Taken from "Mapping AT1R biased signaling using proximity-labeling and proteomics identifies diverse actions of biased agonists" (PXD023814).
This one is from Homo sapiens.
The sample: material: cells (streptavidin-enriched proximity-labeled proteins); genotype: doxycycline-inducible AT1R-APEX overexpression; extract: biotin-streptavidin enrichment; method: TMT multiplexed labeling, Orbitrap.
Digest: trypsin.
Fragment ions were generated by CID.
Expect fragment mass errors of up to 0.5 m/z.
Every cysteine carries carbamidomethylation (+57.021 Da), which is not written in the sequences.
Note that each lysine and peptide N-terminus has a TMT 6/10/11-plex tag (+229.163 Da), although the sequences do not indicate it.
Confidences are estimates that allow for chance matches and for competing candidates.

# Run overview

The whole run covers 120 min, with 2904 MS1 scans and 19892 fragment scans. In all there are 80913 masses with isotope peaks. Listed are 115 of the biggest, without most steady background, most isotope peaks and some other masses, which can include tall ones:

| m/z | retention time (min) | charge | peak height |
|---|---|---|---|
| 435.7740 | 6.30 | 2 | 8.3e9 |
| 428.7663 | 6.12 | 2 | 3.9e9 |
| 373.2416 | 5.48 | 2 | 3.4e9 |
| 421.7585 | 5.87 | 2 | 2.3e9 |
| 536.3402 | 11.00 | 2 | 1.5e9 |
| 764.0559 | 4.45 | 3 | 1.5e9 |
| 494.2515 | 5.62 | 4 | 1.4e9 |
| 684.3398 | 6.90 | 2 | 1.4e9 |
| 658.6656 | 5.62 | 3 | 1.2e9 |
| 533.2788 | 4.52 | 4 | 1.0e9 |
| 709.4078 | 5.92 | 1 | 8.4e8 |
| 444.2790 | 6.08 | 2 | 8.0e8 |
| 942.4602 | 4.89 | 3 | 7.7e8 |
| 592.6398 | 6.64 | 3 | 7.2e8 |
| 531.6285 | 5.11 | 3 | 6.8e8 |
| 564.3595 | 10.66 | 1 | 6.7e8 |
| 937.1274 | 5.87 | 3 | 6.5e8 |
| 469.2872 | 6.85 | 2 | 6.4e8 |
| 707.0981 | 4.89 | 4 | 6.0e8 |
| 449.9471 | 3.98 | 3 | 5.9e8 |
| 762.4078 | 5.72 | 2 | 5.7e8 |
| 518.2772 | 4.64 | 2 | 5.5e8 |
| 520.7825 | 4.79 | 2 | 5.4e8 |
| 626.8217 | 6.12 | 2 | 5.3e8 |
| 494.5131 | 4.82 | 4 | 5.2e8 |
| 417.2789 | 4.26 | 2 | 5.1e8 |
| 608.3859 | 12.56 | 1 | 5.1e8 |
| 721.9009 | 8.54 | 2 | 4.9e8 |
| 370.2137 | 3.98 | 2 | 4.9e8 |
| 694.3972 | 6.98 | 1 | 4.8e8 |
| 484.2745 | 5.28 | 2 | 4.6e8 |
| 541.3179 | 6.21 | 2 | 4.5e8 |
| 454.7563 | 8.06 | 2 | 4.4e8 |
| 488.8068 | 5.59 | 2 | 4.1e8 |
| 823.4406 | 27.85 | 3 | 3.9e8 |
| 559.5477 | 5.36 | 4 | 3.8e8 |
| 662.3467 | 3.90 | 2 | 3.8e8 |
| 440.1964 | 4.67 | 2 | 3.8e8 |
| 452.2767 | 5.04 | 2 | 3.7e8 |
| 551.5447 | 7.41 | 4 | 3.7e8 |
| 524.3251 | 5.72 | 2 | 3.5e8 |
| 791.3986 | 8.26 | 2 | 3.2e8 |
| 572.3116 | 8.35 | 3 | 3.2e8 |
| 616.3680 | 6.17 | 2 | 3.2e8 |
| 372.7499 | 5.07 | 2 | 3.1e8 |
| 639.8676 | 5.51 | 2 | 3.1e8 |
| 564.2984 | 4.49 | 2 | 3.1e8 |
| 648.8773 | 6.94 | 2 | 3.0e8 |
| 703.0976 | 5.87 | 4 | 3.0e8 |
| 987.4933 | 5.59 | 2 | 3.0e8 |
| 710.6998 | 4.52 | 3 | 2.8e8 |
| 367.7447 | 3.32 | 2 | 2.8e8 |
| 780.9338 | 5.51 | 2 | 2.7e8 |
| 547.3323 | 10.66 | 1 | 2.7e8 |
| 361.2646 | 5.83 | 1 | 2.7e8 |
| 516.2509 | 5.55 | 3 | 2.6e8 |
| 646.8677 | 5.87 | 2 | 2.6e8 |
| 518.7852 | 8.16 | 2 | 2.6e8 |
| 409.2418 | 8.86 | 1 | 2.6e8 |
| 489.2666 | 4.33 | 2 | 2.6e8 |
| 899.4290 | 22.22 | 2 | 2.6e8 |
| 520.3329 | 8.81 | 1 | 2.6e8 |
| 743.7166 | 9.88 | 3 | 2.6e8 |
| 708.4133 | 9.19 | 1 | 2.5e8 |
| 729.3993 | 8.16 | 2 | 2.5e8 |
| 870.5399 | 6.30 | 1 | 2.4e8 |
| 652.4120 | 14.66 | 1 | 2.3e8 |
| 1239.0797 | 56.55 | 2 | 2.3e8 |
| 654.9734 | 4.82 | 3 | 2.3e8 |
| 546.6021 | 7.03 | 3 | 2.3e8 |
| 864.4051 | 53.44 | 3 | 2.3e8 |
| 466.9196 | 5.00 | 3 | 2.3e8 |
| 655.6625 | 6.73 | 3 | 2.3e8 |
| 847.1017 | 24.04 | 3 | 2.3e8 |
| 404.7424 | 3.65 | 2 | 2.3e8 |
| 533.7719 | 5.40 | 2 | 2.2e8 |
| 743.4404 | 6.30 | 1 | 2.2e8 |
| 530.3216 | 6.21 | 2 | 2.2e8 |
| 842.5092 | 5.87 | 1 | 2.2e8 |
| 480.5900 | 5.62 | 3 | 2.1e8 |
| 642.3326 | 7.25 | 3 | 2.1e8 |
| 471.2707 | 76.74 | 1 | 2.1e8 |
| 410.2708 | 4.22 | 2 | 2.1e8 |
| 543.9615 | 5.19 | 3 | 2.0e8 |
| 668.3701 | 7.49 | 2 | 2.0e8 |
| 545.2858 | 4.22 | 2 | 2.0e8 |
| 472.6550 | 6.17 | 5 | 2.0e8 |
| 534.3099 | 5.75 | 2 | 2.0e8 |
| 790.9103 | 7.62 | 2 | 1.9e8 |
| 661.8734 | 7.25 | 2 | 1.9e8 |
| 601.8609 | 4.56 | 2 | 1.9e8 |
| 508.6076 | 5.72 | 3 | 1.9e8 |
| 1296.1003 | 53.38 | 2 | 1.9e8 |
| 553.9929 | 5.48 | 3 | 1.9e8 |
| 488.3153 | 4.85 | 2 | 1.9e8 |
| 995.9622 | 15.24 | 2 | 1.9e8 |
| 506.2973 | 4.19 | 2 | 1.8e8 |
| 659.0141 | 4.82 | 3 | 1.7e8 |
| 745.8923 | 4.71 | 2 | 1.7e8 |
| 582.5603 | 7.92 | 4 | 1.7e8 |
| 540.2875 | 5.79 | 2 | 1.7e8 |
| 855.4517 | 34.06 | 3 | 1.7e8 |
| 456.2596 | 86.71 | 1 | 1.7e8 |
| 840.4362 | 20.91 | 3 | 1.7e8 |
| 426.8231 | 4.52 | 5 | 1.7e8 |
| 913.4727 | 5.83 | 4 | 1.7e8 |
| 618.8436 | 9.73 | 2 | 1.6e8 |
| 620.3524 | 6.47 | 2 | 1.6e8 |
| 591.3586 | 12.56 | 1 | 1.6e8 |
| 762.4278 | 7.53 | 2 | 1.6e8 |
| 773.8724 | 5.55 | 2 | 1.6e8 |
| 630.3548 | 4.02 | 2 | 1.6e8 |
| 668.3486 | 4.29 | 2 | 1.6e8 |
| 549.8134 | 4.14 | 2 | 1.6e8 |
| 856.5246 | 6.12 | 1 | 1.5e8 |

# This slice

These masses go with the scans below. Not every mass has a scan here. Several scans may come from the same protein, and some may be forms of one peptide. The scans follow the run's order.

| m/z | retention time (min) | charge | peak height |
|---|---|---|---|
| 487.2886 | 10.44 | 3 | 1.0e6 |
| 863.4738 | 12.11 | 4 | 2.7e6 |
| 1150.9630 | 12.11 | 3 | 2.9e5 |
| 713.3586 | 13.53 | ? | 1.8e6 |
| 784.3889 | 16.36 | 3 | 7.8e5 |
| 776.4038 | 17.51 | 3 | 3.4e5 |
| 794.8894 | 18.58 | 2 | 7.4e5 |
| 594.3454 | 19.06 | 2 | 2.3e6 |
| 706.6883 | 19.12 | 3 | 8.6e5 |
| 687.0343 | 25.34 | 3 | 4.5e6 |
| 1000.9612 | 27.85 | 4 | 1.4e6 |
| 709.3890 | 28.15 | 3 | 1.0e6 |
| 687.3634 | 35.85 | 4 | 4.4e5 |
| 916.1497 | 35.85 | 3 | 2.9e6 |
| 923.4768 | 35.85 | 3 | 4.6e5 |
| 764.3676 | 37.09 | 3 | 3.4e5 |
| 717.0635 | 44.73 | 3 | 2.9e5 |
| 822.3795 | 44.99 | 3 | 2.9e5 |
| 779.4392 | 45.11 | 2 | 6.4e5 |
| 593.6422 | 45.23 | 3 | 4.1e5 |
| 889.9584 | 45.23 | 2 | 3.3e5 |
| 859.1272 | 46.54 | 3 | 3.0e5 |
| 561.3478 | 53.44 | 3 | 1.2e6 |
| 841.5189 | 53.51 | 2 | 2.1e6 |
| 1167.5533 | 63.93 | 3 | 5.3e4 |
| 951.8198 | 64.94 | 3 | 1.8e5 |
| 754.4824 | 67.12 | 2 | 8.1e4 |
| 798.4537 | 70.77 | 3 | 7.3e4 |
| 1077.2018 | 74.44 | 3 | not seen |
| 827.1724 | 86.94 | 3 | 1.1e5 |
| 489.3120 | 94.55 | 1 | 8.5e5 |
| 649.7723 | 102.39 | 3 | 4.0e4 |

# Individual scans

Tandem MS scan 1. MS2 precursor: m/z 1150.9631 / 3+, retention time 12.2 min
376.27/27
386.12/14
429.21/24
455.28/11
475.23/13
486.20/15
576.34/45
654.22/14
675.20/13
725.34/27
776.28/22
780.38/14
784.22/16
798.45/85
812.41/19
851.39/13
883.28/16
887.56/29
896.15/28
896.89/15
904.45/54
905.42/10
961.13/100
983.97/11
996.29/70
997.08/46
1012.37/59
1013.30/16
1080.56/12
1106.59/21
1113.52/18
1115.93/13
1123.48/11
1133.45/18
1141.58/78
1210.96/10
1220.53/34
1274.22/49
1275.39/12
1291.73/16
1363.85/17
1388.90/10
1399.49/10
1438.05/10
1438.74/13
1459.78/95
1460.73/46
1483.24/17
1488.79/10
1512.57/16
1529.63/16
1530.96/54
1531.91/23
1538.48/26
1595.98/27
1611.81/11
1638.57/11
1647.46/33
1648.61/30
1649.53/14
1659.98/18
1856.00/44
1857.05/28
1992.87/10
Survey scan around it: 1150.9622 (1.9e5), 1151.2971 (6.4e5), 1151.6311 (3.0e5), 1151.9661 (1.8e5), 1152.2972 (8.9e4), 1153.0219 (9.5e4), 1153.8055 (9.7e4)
Plausible peptides: {"AQGPAASAEEPKPVEAPAANSDQTVTVK": "99%"}
From: Brain acid soluble protein 1 (BASP1, P80723)
Marked peaks:
- y1, 376.27
- y2, 475.23
- y3, 576.34
- y6, 904.45
- y8, 1106.59
- y10, 1291.73
- y12, 1459.78
- y13, 1530.96
- y14, 1659.98
- y16, 1856.00
- y22²⁺, 1363.85
- y23²⁺, 1399.49
- y25²⁺, 1483.24
- b2, 429.21
- b3, 486.20
- b5, 654.22
- b6, 725.34
- b7, 812.41
- b9, 1012.37
- b10, 1141.58
- b12, 1595.98
- b12²⁺, 798.45
- b14²⁺, 896.89
- b15²⁺, 961.13
- b16²⁺, 996.29
- b18²⁺, 1080.56
- b19²⁺, 1115.93
- b22²⁺, 1274.22
- b24²⁺, 1388.90
- b25²⁺, 1438.74
- b26²⁺, 1488.79
- b27²⁺, 1538.48
- b10-H2O, 1123.48
- a10, 1113.52
- b14-H2O²⁺ or y6-NH3, 887.56
- y6+i, 905.42
- b9+i, 1013.30
- y12+i, 1460.73
- y13+i, 1531.91
- y16+i, 1857.05

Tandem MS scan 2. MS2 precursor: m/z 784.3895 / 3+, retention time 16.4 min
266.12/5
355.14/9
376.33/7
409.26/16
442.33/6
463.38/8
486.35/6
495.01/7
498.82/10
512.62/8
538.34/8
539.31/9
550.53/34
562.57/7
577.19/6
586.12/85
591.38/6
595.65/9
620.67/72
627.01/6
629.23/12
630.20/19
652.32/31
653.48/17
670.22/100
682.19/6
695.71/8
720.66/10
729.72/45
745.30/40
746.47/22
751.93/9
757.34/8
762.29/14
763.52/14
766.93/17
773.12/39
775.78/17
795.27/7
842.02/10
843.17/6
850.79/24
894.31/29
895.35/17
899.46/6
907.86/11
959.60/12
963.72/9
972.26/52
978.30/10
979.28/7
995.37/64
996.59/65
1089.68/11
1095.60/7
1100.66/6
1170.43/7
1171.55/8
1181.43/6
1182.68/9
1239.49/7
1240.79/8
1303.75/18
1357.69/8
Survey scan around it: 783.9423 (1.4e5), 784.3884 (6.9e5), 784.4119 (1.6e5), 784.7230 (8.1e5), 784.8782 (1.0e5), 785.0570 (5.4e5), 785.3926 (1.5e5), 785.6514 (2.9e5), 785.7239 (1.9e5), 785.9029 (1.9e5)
Plausible peptides: {"LVGMDPEQASVTNQNEYAR": "99%"}
From: Palmitoyltransferase ZDHHC20 (ZDHHC20, Q5W0Z9)
Marked peaks:
- y3, 409.26
- y4, 538.34
- y5, 652.32
- y7, 894.31
- y8, 995.37
- y10, 1181.43
- y10²⁺, 591.38
- y11²⁺, 627.01
- b2, 442.33
- b4, 630.20
- b5, 745.30
- b9, 1170.43
- b9²⁺, 586.12
- b10²⁺, 629.23
- b12²⁺, 729.72
- b14²⁺, 850.79
- b15²⁺, 907.86
- b16²⁺, 972.26
- y6-H2O, 762.29
- y8-NH3, 978.30
- b10-H2O, 1239.49
- y5+i, 653.48
- b5+i, 746.47
- y7+i, 895.35
- y8-NH3+i, 979.28

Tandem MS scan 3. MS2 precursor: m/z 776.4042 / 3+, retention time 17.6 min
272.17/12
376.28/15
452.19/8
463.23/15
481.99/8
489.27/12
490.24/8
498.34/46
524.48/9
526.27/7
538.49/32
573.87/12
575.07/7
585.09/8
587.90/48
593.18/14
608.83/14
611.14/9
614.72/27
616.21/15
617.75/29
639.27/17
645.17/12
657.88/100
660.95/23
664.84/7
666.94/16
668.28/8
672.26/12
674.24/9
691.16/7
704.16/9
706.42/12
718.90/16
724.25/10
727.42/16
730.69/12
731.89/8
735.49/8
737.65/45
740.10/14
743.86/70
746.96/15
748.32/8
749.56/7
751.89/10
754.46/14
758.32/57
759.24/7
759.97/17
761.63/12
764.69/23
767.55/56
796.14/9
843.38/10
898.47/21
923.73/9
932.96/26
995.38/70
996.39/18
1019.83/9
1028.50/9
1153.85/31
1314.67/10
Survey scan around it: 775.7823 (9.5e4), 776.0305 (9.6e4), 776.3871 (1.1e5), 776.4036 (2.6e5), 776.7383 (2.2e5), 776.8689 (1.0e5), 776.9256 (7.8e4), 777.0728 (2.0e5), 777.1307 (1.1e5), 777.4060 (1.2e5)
Plausible peptides: {"RAS[+79.9663]LPAGLVGTPPESPSEPR": "45%"}
From: Paralemmin-3 (PALM3, A6NDB9), if the peptide is right
Marked peaks:
- y2, 272.17
- y6, 672.26
- y8, 898.47
- y9, 995.38
- y9²⁺, 498.34
- y11, 1153.85
- y16²⁺, 796.14
- b4, 737.65
- b7²⁺, 481.99
- b8²⁺, 538.49
- b9²⁺, 587.90
- b3-H3PO4, 526.27
- b11-H2O²⁺, 657.88
- b18-H2O²⁺, 1019.83
- b19-H3PO4²⁺ or b18²⁺, 1028.50
- parent-H3PO4³⁺, 743.86
- y9+i, 996.39

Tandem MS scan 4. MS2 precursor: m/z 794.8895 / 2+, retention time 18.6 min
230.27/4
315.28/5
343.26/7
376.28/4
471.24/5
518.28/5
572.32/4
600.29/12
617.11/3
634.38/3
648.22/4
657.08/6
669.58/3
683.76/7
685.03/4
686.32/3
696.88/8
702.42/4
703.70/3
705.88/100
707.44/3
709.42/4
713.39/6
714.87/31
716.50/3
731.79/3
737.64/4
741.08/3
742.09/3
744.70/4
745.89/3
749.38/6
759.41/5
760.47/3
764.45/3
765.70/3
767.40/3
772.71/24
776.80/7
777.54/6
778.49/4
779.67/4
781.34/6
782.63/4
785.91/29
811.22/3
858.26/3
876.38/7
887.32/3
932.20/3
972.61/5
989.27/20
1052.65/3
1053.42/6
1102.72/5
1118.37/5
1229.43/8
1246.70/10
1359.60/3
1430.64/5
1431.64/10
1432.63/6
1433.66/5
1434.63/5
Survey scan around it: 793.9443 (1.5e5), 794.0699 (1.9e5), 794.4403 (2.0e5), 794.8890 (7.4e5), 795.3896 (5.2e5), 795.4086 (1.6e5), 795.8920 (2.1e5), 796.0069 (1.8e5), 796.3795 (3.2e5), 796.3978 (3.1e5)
Plausible peptides: {"IQELSATVTTDC with a sodium ion in place of a proton (+21.982 Da); the site is not settled": "90%"}
From: Thyroid receptor-interacting protein 6 (TRIP6, Q15654)
Marked peaks:
- y4, 518.28
- y5, 617.11
- y8, 876.38
- y9, 989.27
- y10, 1118.37
- y11, 1246.70
- b1, 343.26
- b2, 471.24
- b3, 600.29
- b4, 713.39
- b7, 972.61
- y8-H2O, 858.26
- y11-NH3, 1229.43
- a1, 315.28
- a3, 572.32
- parent-H2O²⁺, 785.91

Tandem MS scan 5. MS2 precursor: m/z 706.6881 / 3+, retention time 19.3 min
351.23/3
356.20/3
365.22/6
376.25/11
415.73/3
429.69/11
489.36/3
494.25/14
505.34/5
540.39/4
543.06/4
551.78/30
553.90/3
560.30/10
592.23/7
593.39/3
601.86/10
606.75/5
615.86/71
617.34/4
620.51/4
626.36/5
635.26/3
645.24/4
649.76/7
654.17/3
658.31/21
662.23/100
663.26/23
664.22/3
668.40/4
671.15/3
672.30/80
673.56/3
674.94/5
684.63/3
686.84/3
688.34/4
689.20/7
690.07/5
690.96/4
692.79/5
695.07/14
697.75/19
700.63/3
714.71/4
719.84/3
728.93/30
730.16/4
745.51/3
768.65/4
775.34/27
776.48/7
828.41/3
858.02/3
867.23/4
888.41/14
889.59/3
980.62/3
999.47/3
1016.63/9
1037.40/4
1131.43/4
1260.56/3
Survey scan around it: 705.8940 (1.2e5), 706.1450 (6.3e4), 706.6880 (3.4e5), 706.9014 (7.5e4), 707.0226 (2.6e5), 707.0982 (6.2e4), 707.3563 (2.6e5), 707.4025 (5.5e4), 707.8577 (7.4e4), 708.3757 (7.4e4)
Plausible peptides: {"SGMSHEEDQLIPNLYR": "99%"}
From: Pre-mRNA-processing-splicing factor 8 (PRPF8, Q6P2Q9)
Marked peaks:
- y5, 662.23
- y6, 775.34
- y7, 888.41
- y8, 1016.63
- y9, 1131.43
- y10, 1260.56
- y11²⁺, 695.07
- b4, 592.23
- b6²⁺, 429.69
- b7²⁺, 494.25
- b8²⁺, 551.78
- b9²⁺, 615.86
- b10²⁺, 672.30
- b11²⁺, 728.93
- y5-NH3, 645.24
- y8-NH3, 999.47
- b4+i, 593.39
- y5+i, 663.26
- y6+i, 776.48
- y7+i, 889.59

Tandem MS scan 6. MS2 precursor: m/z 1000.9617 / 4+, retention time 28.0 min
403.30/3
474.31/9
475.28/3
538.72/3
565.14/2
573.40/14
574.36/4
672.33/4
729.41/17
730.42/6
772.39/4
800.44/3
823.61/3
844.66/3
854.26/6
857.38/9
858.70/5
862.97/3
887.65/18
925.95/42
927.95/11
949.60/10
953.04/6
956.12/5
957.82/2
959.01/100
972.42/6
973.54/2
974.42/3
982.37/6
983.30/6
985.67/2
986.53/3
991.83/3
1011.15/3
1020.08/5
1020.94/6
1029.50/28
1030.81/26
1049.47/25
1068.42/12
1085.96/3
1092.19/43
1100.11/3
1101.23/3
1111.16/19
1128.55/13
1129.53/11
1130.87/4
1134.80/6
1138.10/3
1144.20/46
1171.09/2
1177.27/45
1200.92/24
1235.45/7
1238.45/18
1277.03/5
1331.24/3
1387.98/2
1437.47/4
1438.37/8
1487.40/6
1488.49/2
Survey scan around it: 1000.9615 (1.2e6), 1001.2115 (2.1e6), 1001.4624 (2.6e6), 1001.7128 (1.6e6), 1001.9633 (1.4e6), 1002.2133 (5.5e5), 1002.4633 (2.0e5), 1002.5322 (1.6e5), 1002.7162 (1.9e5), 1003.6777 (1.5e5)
Plausible peptides: {"LVHDMNHPPSGEYFGQCGGCGEDVVGDGAGVVALDR": "99%"}
From: Thyroid receptor-interacting protein 6 (TRIP6, Q15654)
Marked peaks:
- y3, 403.30
- y4, 474.31
- y5, 573.40
- y6, 672.33
- y7, 729.41
- y8, 800.44
- y9, 857.38
- y10, 972.42
- y11, 1029.50
- y12, 1128.55
- b7²⁺, 538.72
- b12²⁺, 772.39
- b15²⁺, 956.12
- b16²⁺, 1020.08
- b17²⁺, 1100.11
- y4+i, 475.28
- y5+i, 574.36
- y7+i, 730.42
- y10+i, 973.54

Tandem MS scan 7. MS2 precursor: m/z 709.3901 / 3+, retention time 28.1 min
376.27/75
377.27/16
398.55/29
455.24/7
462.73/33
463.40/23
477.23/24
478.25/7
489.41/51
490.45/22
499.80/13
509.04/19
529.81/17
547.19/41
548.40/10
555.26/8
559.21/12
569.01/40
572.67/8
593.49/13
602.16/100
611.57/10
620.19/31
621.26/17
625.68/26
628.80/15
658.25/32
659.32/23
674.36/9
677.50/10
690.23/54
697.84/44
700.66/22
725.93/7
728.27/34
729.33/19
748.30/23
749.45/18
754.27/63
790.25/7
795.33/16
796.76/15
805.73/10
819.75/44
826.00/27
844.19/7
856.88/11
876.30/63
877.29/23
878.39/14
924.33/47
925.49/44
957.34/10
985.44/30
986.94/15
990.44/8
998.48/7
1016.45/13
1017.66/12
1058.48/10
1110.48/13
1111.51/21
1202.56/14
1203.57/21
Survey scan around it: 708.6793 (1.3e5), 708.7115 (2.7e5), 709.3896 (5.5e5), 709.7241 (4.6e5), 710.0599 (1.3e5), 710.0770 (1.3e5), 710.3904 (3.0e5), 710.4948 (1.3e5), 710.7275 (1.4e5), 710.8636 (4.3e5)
Plausible peptides: {"TEVVHEPDIEQMLK": "99%"}
From: Stonin-1 (STON1, Q9Y6Q2)
Marked peaks:
- y1, 376.27
- y2, 489.41
- y3, 620.19
- y4, 748.30
- y6, 990.44
- y8, 1202.56
- b3, 559.21
- b4, 658.25
- b5, 795.33
- b6, 924.33
- b6²⁺, 462.73
- b8²⁺, 569.01
- b9²⁺, 625.68
- b10²⁺, 690.23
- b11²⁺, 754.27
- b12²⁺, 819.75
- b13²⁺, 876.30
- y10-H2O²⁺, 725.93
- y8²⁺ or y3-H2O, 602.16
- y1+i, 377.27
- y2+i, 490.45
- y3+i, 621.26

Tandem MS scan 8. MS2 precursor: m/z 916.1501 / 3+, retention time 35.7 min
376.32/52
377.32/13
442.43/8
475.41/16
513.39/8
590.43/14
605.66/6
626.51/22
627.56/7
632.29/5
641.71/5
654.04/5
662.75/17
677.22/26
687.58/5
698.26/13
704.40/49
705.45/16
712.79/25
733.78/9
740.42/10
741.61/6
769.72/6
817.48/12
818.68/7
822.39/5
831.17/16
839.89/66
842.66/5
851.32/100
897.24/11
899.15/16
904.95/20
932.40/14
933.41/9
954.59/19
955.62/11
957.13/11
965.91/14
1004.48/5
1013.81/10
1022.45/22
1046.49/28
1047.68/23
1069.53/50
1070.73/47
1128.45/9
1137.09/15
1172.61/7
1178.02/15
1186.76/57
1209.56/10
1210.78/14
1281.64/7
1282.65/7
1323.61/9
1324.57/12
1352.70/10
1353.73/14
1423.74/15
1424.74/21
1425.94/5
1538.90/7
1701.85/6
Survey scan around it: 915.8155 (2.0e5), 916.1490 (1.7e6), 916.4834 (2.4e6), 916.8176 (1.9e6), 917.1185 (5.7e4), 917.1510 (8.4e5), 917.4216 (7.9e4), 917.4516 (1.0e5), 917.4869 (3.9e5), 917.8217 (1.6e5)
Plausible peptides: {"VIAINVDDPDAANYNDINDVK": "99%"}
From: Inorganic pyrophosphatase (PPA1, Q15181)
Marked peaks:
- y1, 376.32
- y2, 475.41
- y3, 590.43
- y4, 704.40
- y5, 817.48
- y6, 932.40
- y7, 1046.49
- y9, 1323.61
- y10²⁺, 698.26
- y11²⁺, 733.78
- y13²⁺, 839.89
- y14²⁺, 897.24
- b2, 442.43
- b3, 513.39
- b4, 626.51
- b5, 740.42
- b8, 1069.53
- b10, 1281.64
- b10²⁺, 641.71
- b11, 1352.70
- b11²⁺, 677.22
- b12, 1423.74
- b12²⁺, 712.79
- b13²⁺, 769.72
- b14²⁺, 851.32
- b16²⁺, 965.91
- b17²⁺, 1022.45
- y4-NH3, 687.58
- b6-NH3, 822.39
- b10-H2O²⁺, 632.29
- b15-H2O²⁺, 899.15
- b7 or y15²⁺, 954.59
- y8 or y20²⁺, 1209.56
- y1+i, 377.32
- b4+i, 627.56
- y4+i, 705.45
- b5+i, 741.61
- y5+i, 818.68
- y6+i, 933.41
- y7+i, 1047.68

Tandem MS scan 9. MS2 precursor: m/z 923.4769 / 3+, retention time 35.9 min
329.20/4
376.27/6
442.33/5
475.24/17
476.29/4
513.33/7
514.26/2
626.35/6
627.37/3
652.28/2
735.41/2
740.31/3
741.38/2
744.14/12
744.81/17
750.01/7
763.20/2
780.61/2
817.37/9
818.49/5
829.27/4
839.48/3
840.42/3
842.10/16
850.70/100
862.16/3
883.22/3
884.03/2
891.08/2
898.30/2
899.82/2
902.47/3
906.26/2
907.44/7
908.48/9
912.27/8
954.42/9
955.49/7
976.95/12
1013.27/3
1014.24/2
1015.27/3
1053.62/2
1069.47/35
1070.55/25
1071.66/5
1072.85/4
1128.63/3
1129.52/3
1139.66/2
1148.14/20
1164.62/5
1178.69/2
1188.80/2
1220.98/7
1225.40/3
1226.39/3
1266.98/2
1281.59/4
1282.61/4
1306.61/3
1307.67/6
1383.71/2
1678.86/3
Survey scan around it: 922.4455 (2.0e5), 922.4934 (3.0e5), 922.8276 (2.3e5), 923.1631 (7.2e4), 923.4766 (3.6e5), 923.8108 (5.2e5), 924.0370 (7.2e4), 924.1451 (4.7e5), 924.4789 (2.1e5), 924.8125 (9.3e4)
Plausible peptides: unidentified

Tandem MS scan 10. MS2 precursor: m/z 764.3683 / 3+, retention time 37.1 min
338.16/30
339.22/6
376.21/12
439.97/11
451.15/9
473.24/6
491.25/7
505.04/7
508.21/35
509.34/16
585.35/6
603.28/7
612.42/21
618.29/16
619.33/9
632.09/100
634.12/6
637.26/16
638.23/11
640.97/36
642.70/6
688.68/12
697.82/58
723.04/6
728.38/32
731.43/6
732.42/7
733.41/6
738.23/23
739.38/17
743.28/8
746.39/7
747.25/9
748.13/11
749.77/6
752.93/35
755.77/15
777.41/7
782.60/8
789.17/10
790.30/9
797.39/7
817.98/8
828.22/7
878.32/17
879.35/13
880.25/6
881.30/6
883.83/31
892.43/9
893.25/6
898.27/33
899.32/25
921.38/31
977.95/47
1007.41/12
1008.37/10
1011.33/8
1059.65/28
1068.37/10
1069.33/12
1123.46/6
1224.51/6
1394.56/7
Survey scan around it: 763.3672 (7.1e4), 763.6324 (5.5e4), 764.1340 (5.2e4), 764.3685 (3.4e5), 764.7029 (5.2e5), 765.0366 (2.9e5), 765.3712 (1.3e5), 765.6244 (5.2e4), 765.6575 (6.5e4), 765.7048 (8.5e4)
Plausible peptides: {"CVEFIEDTGLCTEGLYR": "99%"}
From: Rho GTPase-activating protein 5 (ARHGAP5, Q13017)
Marked peaks:
- y2, 338.16
- y3, 451.15
- y4, 508.21
- y5, 637.26
- y6, 738.23
- y7, 898.27
- y8, 1011.33
- y9, 1068.37
- y10²⁺, 585.35
- y11²⁺, 642.70
- b3, 618.29
- b5, 878.32
- b6, 1007.41
- b8²⁺, 612.42
- b9²⁺, 640.97
- b10²⁺, 697.82
- b11²⁺, 777.41
- b13²⁺, 892.43
- b14²⁺, 921.38
- b15²⁺, 977.95
- y4-NH3, 491.25
- y7-NH3, 881.30
- b4-H2O, 747.25
- b8-H2O²⁺, 603.28
- b9-H2O²⁺, 632.09
- y4+i, 509.34
- b3+i, 619.33

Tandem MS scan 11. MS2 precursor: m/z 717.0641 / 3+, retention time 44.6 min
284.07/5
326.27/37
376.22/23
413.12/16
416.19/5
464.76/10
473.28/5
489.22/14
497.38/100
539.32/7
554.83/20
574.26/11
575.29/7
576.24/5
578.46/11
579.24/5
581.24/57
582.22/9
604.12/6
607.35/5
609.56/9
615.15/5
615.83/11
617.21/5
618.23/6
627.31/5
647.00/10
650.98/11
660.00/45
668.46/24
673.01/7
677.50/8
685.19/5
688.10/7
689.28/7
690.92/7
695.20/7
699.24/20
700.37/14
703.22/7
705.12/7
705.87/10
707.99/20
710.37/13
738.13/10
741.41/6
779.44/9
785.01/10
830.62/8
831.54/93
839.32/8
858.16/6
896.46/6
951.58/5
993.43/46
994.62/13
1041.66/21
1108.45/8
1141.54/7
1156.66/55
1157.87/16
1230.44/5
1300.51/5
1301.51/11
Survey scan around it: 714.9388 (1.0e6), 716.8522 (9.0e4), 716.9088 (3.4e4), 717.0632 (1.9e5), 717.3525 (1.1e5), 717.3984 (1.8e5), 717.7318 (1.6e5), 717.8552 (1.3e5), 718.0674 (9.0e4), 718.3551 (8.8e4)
Plausible peptides: {"LPVEYPLDPGEEPPIVR": "99%"}
From: FERM domain-containing protein 4A (FRMD4A, Q9P2Q2)
Marked peaks:
- y5, 581.24
- y6, 710.37
- y7, 839.32
- y8, 896.46
- y9, 993.43
- y9²⁺, 497.38
- y10, 1108.45
- y10²⁺, 554.83
- y12²⁺, 660.00
- y13²⁺, 741.41
- b3, 539.32
- b4, 668.46
- b5, 831.54
- b6²⁺, 464.76
- b7, 1041.66
- b8, 1156.66
- b9²⁺, 627.31
- b12²⁺, 785.01
- y12-H2O²⁺, 650.98
- b10-H2O²⁺, 647.00
- y5+i, 582.22
- y9+i, 994.62

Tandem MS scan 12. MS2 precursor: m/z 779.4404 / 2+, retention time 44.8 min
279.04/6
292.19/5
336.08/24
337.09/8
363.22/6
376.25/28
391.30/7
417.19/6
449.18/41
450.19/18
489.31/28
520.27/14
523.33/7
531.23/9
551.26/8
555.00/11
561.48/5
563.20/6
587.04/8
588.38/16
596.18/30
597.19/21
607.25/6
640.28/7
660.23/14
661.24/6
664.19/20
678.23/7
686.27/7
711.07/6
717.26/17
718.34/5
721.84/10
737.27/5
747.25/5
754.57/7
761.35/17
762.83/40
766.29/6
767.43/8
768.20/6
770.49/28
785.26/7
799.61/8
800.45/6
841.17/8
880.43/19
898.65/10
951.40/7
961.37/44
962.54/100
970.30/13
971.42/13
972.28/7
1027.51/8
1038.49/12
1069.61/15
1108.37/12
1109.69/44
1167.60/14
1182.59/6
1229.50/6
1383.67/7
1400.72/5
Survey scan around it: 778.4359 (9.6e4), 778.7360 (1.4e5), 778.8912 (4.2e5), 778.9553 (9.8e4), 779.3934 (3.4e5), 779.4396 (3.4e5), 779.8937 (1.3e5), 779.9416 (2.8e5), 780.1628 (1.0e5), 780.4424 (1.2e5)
Plausible peptides: {"VEEVVLEAIGDR": "90%"}
From: Paralemmin-3 (PALM3, A6NDB9)
Marked peaks:
- y5, 531.23
- y6, 660.23
- y9, 971.42
- y10²⁺, 551.26
- y11, 1229.50
- b3, 587.04
- b4, 686.27
- b5, 785.26
- b6, 898.65
- b7, 1027.51
- b11, 1383.67
- b5-H2O, 767.43
- b6-H2O, 880.43
- parent-H2O²⁺, 770.49
- y6+i, 661.24
- y9+i, 972.28

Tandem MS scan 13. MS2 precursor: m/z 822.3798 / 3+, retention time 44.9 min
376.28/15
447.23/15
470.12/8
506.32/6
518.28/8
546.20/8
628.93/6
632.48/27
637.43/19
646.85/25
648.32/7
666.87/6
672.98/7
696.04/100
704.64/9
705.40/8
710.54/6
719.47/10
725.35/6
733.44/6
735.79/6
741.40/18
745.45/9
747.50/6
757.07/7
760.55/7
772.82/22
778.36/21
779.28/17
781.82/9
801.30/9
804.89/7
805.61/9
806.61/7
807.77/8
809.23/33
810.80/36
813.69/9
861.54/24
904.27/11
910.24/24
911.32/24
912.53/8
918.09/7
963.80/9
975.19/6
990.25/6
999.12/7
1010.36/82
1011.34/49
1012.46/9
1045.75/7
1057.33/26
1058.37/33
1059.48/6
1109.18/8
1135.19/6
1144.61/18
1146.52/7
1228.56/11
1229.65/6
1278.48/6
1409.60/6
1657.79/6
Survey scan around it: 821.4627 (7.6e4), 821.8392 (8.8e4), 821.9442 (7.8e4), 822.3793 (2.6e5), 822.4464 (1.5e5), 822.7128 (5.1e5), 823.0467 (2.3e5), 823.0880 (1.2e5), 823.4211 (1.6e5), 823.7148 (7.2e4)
Plausible peptides: {"CDYENVPTTVFTPLEYGAC": "85%"}
From: Thioredoxin reductase 1, cytoplasmic (TXNRD1, Q16881)
Marked peaks:
- y4, 470.12
- y7, 809.23
- y8, 910.24
- y9, 1057.33
- b5, 911.32
- b6, 1010.36
- b10²⁺, 704.64
- b11²⁺, 778.36
- b10-H2O²⁺, 696.04
- b6+i, 1011.34

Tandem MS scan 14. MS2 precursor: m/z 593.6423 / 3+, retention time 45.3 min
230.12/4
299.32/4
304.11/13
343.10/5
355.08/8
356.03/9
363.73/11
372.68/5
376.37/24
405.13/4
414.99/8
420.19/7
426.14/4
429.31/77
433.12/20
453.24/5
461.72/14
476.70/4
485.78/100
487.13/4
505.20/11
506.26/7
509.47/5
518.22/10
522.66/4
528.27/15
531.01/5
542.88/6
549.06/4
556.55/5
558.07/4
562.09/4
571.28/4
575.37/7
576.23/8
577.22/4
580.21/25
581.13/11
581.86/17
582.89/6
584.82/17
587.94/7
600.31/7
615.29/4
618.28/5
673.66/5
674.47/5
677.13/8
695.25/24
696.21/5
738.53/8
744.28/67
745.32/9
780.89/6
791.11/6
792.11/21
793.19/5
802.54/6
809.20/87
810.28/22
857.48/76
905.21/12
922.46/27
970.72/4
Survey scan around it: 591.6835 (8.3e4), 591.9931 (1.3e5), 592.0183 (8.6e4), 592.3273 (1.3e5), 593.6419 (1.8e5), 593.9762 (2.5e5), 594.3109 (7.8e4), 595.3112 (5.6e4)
Plausible peptides: {"GQLSELLNDFEER": "99%"}
From: Capping protein-inhibiting regulator of actin dynamics (CRACD, Q6ZU35)
Marked peaks:
- y2, 304.11
- y3, 433.12
- y4, 580.21
- y5, 695.25
- y6, 809.20
- y6²⁺, 405.13
- y7, 922.46
- y7²⁺, 461.72
- y8²⁺, 518.22
- b3, 528.27
- b4, 615.29
- b5, 744.28
- b6, 857.48
- b6²⁺, 429.31
- b7²⁺, 485.78
- b8²⁺, 542.88
- b9²⁺, 600.31
- b6-H2O²⁺, 420.19
- y4+i, 581.13
- y5+i, 696.21
- b5+i, 745.32
- y6+i, 810.28

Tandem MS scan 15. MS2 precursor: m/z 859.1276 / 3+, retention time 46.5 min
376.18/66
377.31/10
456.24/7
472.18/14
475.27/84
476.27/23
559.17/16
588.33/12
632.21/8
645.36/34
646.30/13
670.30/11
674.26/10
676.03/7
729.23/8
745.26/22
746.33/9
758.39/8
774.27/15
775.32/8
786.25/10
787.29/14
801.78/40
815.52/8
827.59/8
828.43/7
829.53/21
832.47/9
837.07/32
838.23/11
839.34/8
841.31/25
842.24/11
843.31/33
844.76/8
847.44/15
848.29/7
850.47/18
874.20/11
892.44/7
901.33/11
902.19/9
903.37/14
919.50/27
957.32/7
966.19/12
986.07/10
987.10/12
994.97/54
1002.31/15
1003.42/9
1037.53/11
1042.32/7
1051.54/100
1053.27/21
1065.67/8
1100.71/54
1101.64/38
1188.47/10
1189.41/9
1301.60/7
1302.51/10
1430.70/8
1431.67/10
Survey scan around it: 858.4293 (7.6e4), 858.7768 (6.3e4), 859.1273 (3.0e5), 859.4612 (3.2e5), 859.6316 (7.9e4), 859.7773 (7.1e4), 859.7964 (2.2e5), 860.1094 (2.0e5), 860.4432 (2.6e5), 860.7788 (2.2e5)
Plausible peptides: {"LLDSESQWLENGAEEGIVK": "99%"}
From: Palmitoyltransferase ZDHHC20 (ZDHHC20, Q5W0Z9)
Marked peaks:
- y1, 376.18
- y2, 475.27
- y3, 588.33
- y4, 645.36
- y5, 774.27
- y6, 903.37
- b2, 456.24
- b6, 874.20
- b7, 1002.31
- b8, 1188.47
- b9, 1301.60
- b10, 1430.70
- b12²⁺, 801.78
- b13²⁺, 837.07
- b14²⁺, 901.33
- b16²⁺, 994.97
- b18²⁺, 1100.71
- b14-H2O²⁺, 892.44
- b5 or y12²⁺, 787.29
- y1+i, 377.31
- y2+i, 476.27
- y4+i, 646.30
- y5+i, 775.32
- b7+i, 1003.42
- b8+i, 1189.41

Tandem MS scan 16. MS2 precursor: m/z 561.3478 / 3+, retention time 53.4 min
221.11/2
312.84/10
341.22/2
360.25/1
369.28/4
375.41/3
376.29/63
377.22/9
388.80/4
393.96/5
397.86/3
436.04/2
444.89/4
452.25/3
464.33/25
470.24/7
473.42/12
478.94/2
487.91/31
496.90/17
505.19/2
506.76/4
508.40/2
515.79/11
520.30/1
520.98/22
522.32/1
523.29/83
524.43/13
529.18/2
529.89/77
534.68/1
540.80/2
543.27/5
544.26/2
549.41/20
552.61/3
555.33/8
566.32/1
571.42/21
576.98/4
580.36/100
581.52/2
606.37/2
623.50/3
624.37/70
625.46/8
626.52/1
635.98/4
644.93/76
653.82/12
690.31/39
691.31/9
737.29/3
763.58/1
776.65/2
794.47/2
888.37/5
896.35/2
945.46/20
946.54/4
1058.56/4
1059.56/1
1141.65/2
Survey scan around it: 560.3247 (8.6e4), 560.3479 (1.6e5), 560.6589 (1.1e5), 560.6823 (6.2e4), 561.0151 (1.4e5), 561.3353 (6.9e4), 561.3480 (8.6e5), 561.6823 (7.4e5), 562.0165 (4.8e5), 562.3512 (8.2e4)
Plausible peptides: {"VTFLPTGITFK": "99%"}
From: Junctional adhesion molecule A (F11R, Q9Y624)
Marked peaks:
- y1, 376.29
- y2, 523.29
- y3, 624.37
- y3²⁺, 312.84
- y4, 737.29
- y4²⁺, 369.28
- y5, 794.47
- y5²⁺, 397.86
- y7²⁺, 496.90
- b4, 690.31
- b6, 888.37
- b6²⁺, 444.89
- b7, 945.46
- b7²⁺, 473.42
- b8, 1058.56
- b8²⁺, 529.89
- b9²⁺, 580.36
- b10²⁺, 653.82
- y2-H2O, 505.19
- y3-H2O, 606.37
- y5-H2O²⁺, 388.80
- y7-H2O²⁺, 487.91
- b7-H2O²⁺, 464.33
- b8-H2O²⁺, 520.98
- b9-H2O²⁺, 571.42
- b10-H2O²⁺, 644.93
- a3, 549.41
- parent-H2O³⁺, 555.33
- y1+i, 377.22
- y2+i, 524.43
- y3+i, 625.46
- b4+i, 691.31
- b7+i, 946.54
- b8+i, 1059.56

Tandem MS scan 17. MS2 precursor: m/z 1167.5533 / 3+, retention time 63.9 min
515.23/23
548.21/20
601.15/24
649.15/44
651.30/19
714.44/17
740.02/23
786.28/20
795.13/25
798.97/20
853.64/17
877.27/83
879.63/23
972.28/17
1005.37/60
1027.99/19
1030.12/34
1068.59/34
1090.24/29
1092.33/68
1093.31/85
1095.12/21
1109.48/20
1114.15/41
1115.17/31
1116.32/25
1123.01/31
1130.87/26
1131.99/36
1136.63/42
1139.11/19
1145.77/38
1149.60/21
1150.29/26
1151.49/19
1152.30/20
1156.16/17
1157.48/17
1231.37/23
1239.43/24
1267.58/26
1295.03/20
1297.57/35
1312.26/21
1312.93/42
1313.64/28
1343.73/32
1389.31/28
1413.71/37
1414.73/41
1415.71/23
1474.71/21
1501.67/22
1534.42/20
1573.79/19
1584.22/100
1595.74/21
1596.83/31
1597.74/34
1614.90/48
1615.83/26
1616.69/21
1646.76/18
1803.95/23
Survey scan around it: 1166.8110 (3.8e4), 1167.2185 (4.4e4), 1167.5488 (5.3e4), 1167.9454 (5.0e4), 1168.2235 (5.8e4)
Plausible peptides: {"ELELADDVDLASIAENMEGYSGADITNVCR isolated at M+1": "90%"}
From: Katanin p60 ATPase-containing subunit A1 (KATNA1, O75449)
Marked peaks:
- y4, 548.21
- y5, 649.15
- y7, 877.27
- y9, 1005.37
- y10, 1092.33
- b3, 601.15
- b4, 714.44
- b11, 1413.71
- b17²⁺, 1030.12
- b19²⁺, 1123.01
- b13-H2O, 1595.74
- b19-H2O²⁺, 1114.15
- b22-H2O²⁺, 1267.58
- b23²⁺ or y12, 1312.26

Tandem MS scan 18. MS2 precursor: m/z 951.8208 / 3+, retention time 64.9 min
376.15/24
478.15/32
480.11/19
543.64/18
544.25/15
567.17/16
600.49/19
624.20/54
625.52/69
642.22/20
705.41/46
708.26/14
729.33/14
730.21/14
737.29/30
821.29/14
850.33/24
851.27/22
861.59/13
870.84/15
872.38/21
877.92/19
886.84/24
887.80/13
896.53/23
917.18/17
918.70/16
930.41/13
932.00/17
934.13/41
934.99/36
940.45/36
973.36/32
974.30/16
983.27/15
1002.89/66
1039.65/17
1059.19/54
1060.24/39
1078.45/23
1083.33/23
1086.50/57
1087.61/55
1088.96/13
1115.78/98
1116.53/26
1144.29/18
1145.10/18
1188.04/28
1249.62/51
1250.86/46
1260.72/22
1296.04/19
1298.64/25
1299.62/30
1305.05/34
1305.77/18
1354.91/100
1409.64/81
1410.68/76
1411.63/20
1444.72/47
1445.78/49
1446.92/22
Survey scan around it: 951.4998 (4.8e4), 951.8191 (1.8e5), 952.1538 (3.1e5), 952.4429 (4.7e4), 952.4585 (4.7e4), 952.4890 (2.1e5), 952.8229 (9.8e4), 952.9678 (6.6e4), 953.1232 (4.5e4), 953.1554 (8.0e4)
Plausible peptides: unidentified

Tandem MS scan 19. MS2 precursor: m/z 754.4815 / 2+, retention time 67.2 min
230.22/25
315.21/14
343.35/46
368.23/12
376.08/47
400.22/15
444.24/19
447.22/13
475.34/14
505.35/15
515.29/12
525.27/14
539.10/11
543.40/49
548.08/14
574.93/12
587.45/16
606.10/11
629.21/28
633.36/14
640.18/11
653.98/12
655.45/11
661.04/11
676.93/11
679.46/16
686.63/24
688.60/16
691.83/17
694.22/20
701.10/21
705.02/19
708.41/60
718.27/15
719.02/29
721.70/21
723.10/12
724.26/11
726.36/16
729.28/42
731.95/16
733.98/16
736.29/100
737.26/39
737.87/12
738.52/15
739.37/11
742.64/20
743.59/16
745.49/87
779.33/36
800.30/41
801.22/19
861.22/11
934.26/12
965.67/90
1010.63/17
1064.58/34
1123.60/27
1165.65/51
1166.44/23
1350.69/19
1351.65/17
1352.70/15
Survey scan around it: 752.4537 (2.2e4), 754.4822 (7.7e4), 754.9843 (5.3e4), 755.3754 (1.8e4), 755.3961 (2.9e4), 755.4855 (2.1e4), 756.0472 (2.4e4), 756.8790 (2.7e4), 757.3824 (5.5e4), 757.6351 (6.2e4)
Plausible peptides: {"LTVWAPLLPLR": "99%"}
From: Transmembrane protein 132A (TMEM132A, Q24JP5)
Marked peaks:
- y6, 708.41
- y7, 779.33
- y8, 965.67
- y9, 1064.58
- y10, 1165.65
- b1, 343.35
- b2, 444.24
- b3, 543.40
- b4, 729.28
- b5, 800.30
- b7, 1010.63
- b8, 1123.60
- y3-NH3, 368.23
- b3-H2O, 525.27
- a1, 315.21
- a3, 515.29
- parent-H2O²⁺, 745.49
- b5+i, 801.22

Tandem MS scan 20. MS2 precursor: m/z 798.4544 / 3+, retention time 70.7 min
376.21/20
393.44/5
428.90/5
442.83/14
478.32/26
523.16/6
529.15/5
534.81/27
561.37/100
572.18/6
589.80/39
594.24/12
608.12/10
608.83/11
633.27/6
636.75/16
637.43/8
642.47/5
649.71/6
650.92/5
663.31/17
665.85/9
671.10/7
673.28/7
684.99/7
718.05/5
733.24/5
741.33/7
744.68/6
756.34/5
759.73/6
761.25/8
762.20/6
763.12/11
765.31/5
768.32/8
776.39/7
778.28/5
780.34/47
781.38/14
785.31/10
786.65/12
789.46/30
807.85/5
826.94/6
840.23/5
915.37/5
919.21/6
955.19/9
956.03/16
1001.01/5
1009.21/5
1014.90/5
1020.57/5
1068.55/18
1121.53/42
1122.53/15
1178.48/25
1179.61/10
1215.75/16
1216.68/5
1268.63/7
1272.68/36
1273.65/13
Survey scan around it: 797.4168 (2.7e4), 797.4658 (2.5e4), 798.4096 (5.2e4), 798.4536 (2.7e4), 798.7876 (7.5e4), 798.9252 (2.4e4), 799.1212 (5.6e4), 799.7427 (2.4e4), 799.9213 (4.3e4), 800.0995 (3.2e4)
Plausible peptides: {"TQLVNVAIFGPPWM[+15.9949]AFK": "99%"}
From: Cell surface glycoprotein MUC18 (MCAM, P43121)
Marked peaks:
- y1, 376.21
- y2, 523.16
- y3, 594.24
- y4, 741.33
- y7, 1121.53
- y7²⁺, 561.37
- y8, 1178.48
- y8²⁺, 589.80
- y9²⁺, 663.31
- b3, 572.18
- b5, 785.31
- b6²⁺, 442.83
- b7²⁺, 478.32
- b8, 1068.55
- b8²⁺, 534.81
- b9, 1215.75
- b9²⁺, 608.83
- b10, 1272.68
- b10²⁺, 636.75
- b13²⁺, 826.94
- b5-NH3, 768.32
- y7+i, 1122.53
- y8+i, 1179.61
- b9+i, 1216.68
- b10+i, 1273.65

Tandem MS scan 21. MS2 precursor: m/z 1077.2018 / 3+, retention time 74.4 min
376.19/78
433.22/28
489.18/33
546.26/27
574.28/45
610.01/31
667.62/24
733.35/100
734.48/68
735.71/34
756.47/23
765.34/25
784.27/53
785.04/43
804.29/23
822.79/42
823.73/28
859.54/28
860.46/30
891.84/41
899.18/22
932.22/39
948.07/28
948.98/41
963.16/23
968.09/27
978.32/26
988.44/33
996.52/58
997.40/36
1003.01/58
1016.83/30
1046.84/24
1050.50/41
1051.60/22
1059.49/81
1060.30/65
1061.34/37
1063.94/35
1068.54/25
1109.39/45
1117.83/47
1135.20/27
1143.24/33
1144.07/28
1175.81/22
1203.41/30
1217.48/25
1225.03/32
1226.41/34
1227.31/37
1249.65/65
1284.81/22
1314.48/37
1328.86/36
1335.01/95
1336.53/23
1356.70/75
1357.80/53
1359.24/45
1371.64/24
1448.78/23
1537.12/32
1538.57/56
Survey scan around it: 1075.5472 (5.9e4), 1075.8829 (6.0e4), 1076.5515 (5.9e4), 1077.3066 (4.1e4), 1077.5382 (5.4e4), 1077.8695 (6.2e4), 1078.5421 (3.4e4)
Plausible peptides: {"SQEPLPDDDEEFELPEFVEPFLK, carrying a sodium ion in place of a proton (+21.982 Da) at an undetermined site": "40%"}
From: Pre-mRNA-processing-splicing factor 8 (PRPF8, Q6P2Q9), if the peptide is right
Marked peaks:
- y1, 376.19
- y2, 489.18
- y4, 733.35
- y14²⁺, 1003.01
- y16²⁺, 1117.83
- y20²⁺, 1328.86
- b3, 574.28
- b5, 784.27
- b7, 996.52
- b9, 1226.41
- b13²⁺, 891.84
- b17²⁺, 1135.20
- b7-H2O, 978.32
- b18-H2O²⁺, 1175.81
- a3, 546.26
- a5, 756.47
- b7+i, 997.40

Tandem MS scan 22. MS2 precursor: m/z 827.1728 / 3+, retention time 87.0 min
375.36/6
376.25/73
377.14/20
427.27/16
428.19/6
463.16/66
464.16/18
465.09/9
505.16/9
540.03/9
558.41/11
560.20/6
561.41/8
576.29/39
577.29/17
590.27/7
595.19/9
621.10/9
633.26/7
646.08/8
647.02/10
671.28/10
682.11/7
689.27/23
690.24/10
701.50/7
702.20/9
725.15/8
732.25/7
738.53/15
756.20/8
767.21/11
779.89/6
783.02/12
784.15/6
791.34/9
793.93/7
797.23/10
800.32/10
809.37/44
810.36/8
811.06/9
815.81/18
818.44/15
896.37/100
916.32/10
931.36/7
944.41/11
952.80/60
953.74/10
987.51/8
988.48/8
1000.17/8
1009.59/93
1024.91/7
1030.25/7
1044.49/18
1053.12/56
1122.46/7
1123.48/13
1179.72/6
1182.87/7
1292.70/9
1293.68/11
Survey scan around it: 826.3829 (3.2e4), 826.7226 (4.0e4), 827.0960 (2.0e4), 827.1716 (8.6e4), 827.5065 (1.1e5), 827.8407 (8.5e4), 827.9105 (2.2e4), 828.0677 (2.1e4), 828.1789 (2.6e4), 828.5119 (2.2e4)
Plausible peptides: {"GPQLAAQNLGISLANLLLSK": "99%"}
From: Porphobilinogen deaminase (HMBS, P08397)
Marked peaks:
- y1, 376.25
- y2, 463.16
- y3, 576.29
- y4, 689.27
- y6, 916.32
- y7, 987.51
- b6, 767.21
- b9, 1122.46
- b10, 1179.72
- b10²⁺, 590.27
- b11, 1292.70
- b11²⁺, 647.02
- b16²⁺, 896.37
- b17²⁺, 952.80
- b18-H2O²⁺, 1000.17
- b8 or b18²⁺, 1009.59
- y1+i, 377.14
- y2+i, 464.16
- y3+i, 577.29

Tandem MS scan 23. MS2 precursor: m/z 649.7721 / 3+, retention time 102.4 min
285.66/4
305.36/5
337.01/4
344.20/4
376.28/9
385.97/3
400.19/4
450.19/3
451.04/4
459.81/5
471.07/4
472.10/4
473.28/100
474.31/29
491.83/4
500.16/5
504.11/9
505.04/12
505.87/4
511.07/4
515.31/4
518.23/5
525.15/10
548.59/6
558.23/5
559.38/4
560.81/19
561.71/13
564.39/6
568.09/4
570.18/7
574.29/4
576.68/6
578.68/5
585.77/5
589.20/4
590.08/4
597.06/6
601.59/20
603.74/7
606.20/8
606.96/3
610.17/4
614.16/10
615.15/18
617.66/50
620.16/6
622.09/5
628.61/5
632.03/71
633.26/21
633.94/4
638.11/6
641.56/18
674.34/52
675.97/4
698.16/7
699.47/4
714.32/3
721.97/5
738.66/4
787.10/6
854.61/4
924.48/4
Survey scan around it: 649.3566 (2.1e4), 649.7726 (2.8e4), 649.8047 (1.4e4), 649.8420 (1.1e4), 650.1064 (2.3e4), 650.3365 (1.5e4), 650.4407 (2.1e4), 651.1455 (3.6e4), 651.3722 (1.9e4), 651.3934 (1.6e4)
Plausible peptides: {"ILEPVLLLLLQPK": "95%"}
From: Protein DOP1B (DOP1B, Q9Y3R5)
Marked peaks:
- y1, 376.28
- y2, 473.28
- y3, 601.59
- b7²⁺, 504.11
- b8²⁺, 560.81
- b9²⁺, 617.66
- b10²⁺, 674.34
- y2+i, 474.31

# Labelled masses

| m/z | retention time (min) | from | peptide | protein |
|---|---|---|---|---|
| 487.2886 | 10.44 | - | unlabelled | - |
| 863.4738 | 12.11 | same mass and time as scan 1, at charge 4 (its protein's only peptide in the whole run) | AQGPAASAEEPKPVEAPAANSDQTVTVK | BASP1 (rests on one peptide) |
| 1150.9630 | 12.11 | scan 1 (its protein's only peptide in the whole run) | AQGPAASAEEPKPVEAPAANSDQTVTVK | BASP1 (rests on one peptide) |
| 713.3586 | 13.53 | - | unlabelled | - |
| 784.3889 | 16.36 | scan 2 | LVGMDPEQASVTNQNEYAR | ZDHHC20 |
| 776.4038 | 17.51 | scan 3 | RAS[+79.9663]LPAGLVGTPPESPSEPR (only a guess) | PALM3, if the peptide is right |
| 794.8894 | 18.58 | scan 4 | IQELSATVTTDC, carrying a sodium ion in place of a proton (+21.982 Da) at an undetermined site | TRIP6 |
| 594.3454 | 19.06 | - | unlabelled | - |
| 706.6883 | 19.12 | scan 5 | SGMSHEEDQLIPNLYR | PRPF8 |
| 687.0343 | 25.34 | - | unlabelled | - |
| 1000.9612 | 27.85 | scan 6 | LVHDMNHPPSGEYFGQCGGCGEDVVGDGAGVVALDR | TRIP6 |
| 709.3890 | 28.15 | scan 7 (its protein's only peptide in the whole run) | TEVVHEPDIEQMLK | STON1 (rests on one peptide) |
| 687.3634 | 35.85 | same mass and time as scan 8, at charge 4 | VIAINVDDPDAANYNDINDVK | PPA1 |
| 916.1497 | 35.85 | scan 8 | VIAINVDDPDAANYNDINDVK | PPA1 |
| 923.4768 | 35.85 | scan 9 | unlabelled | - |
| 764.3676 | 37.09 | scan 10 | CVEFIEDTGLCTEGLYR | ARHGAP5 |
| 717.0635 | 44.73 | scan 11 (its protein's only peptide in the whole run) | LPVEYPLDPGEEPPIVR | FRMD4A (rests on one peptide) |
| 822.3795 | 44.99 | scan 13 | CDYENVPTTVFTPLEYGAC | TXNRD1 |
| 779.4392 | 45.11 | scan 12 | VEEVVLEAIGDR | PALM3 |
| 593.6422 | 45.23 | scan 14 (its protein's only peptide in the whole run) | GQLSELLNDFEER | CRACD (rests on one peptide) |
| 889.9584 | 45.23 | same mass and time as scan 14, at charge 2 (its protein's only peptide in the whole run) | GQLSELLNDFEER | CRACD (rests on one peptide) |
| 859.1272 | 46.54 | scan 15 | LLDSESQWLENGAEEGIVK | ZDHHC20 |
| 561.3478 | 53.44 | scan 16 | VTFLPTGITFK | F11R |
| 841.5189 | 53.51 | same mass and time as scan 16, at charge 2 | VTFLPTGITFK | F11R |
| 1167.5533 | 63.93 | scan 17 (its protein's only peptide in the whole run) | ELELADDVDLASIAENMEGYSGADITNVCR isolated at M+1 | KATNA1 (rests on one peptide) |
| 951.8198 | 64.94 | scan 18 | unlabelled | - |
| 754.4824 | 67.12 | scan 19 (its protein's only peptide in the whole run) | LTVWAPLLPLR | TMEM132A (rests on one peptide) |
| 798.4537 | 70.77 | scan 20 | TQLVNVAIFGPPWM[+15.9949]AFK | MCAM |
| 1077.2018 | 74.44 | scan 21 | SQEPLPDDDEEFELPEFVEPFLK, carrying a sodium ion in place of a proton (+21.982 Da) at an undetermined site (only a guess) | PRPF8, if the peptide is right |
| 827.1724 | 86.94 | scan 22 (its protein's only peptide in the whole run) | GPQLAAQNLGISLANLLLSK | HMBS (rests on one peptide) |
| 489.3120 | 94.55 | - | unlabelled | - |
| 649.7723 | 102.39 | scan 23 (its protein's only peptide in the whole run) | ILEPVLLLLLQPK | DOP1B (rests on one peptide) |

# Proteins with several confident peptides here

- Scans 2 and 15: 2 peptides of Palmitoyltransferase ZDHHC20 (ZDHHC20, Q5W0Z9). These scans cover residues 296-314 and 334-352 of its 365 residues.
- Scans 4 and 6: 2 peptides of Thyroid receptor-interacting protein 6 (TRIP6, Q15654). These scans cover residues 263-298 and 465-476 of its 476 residues.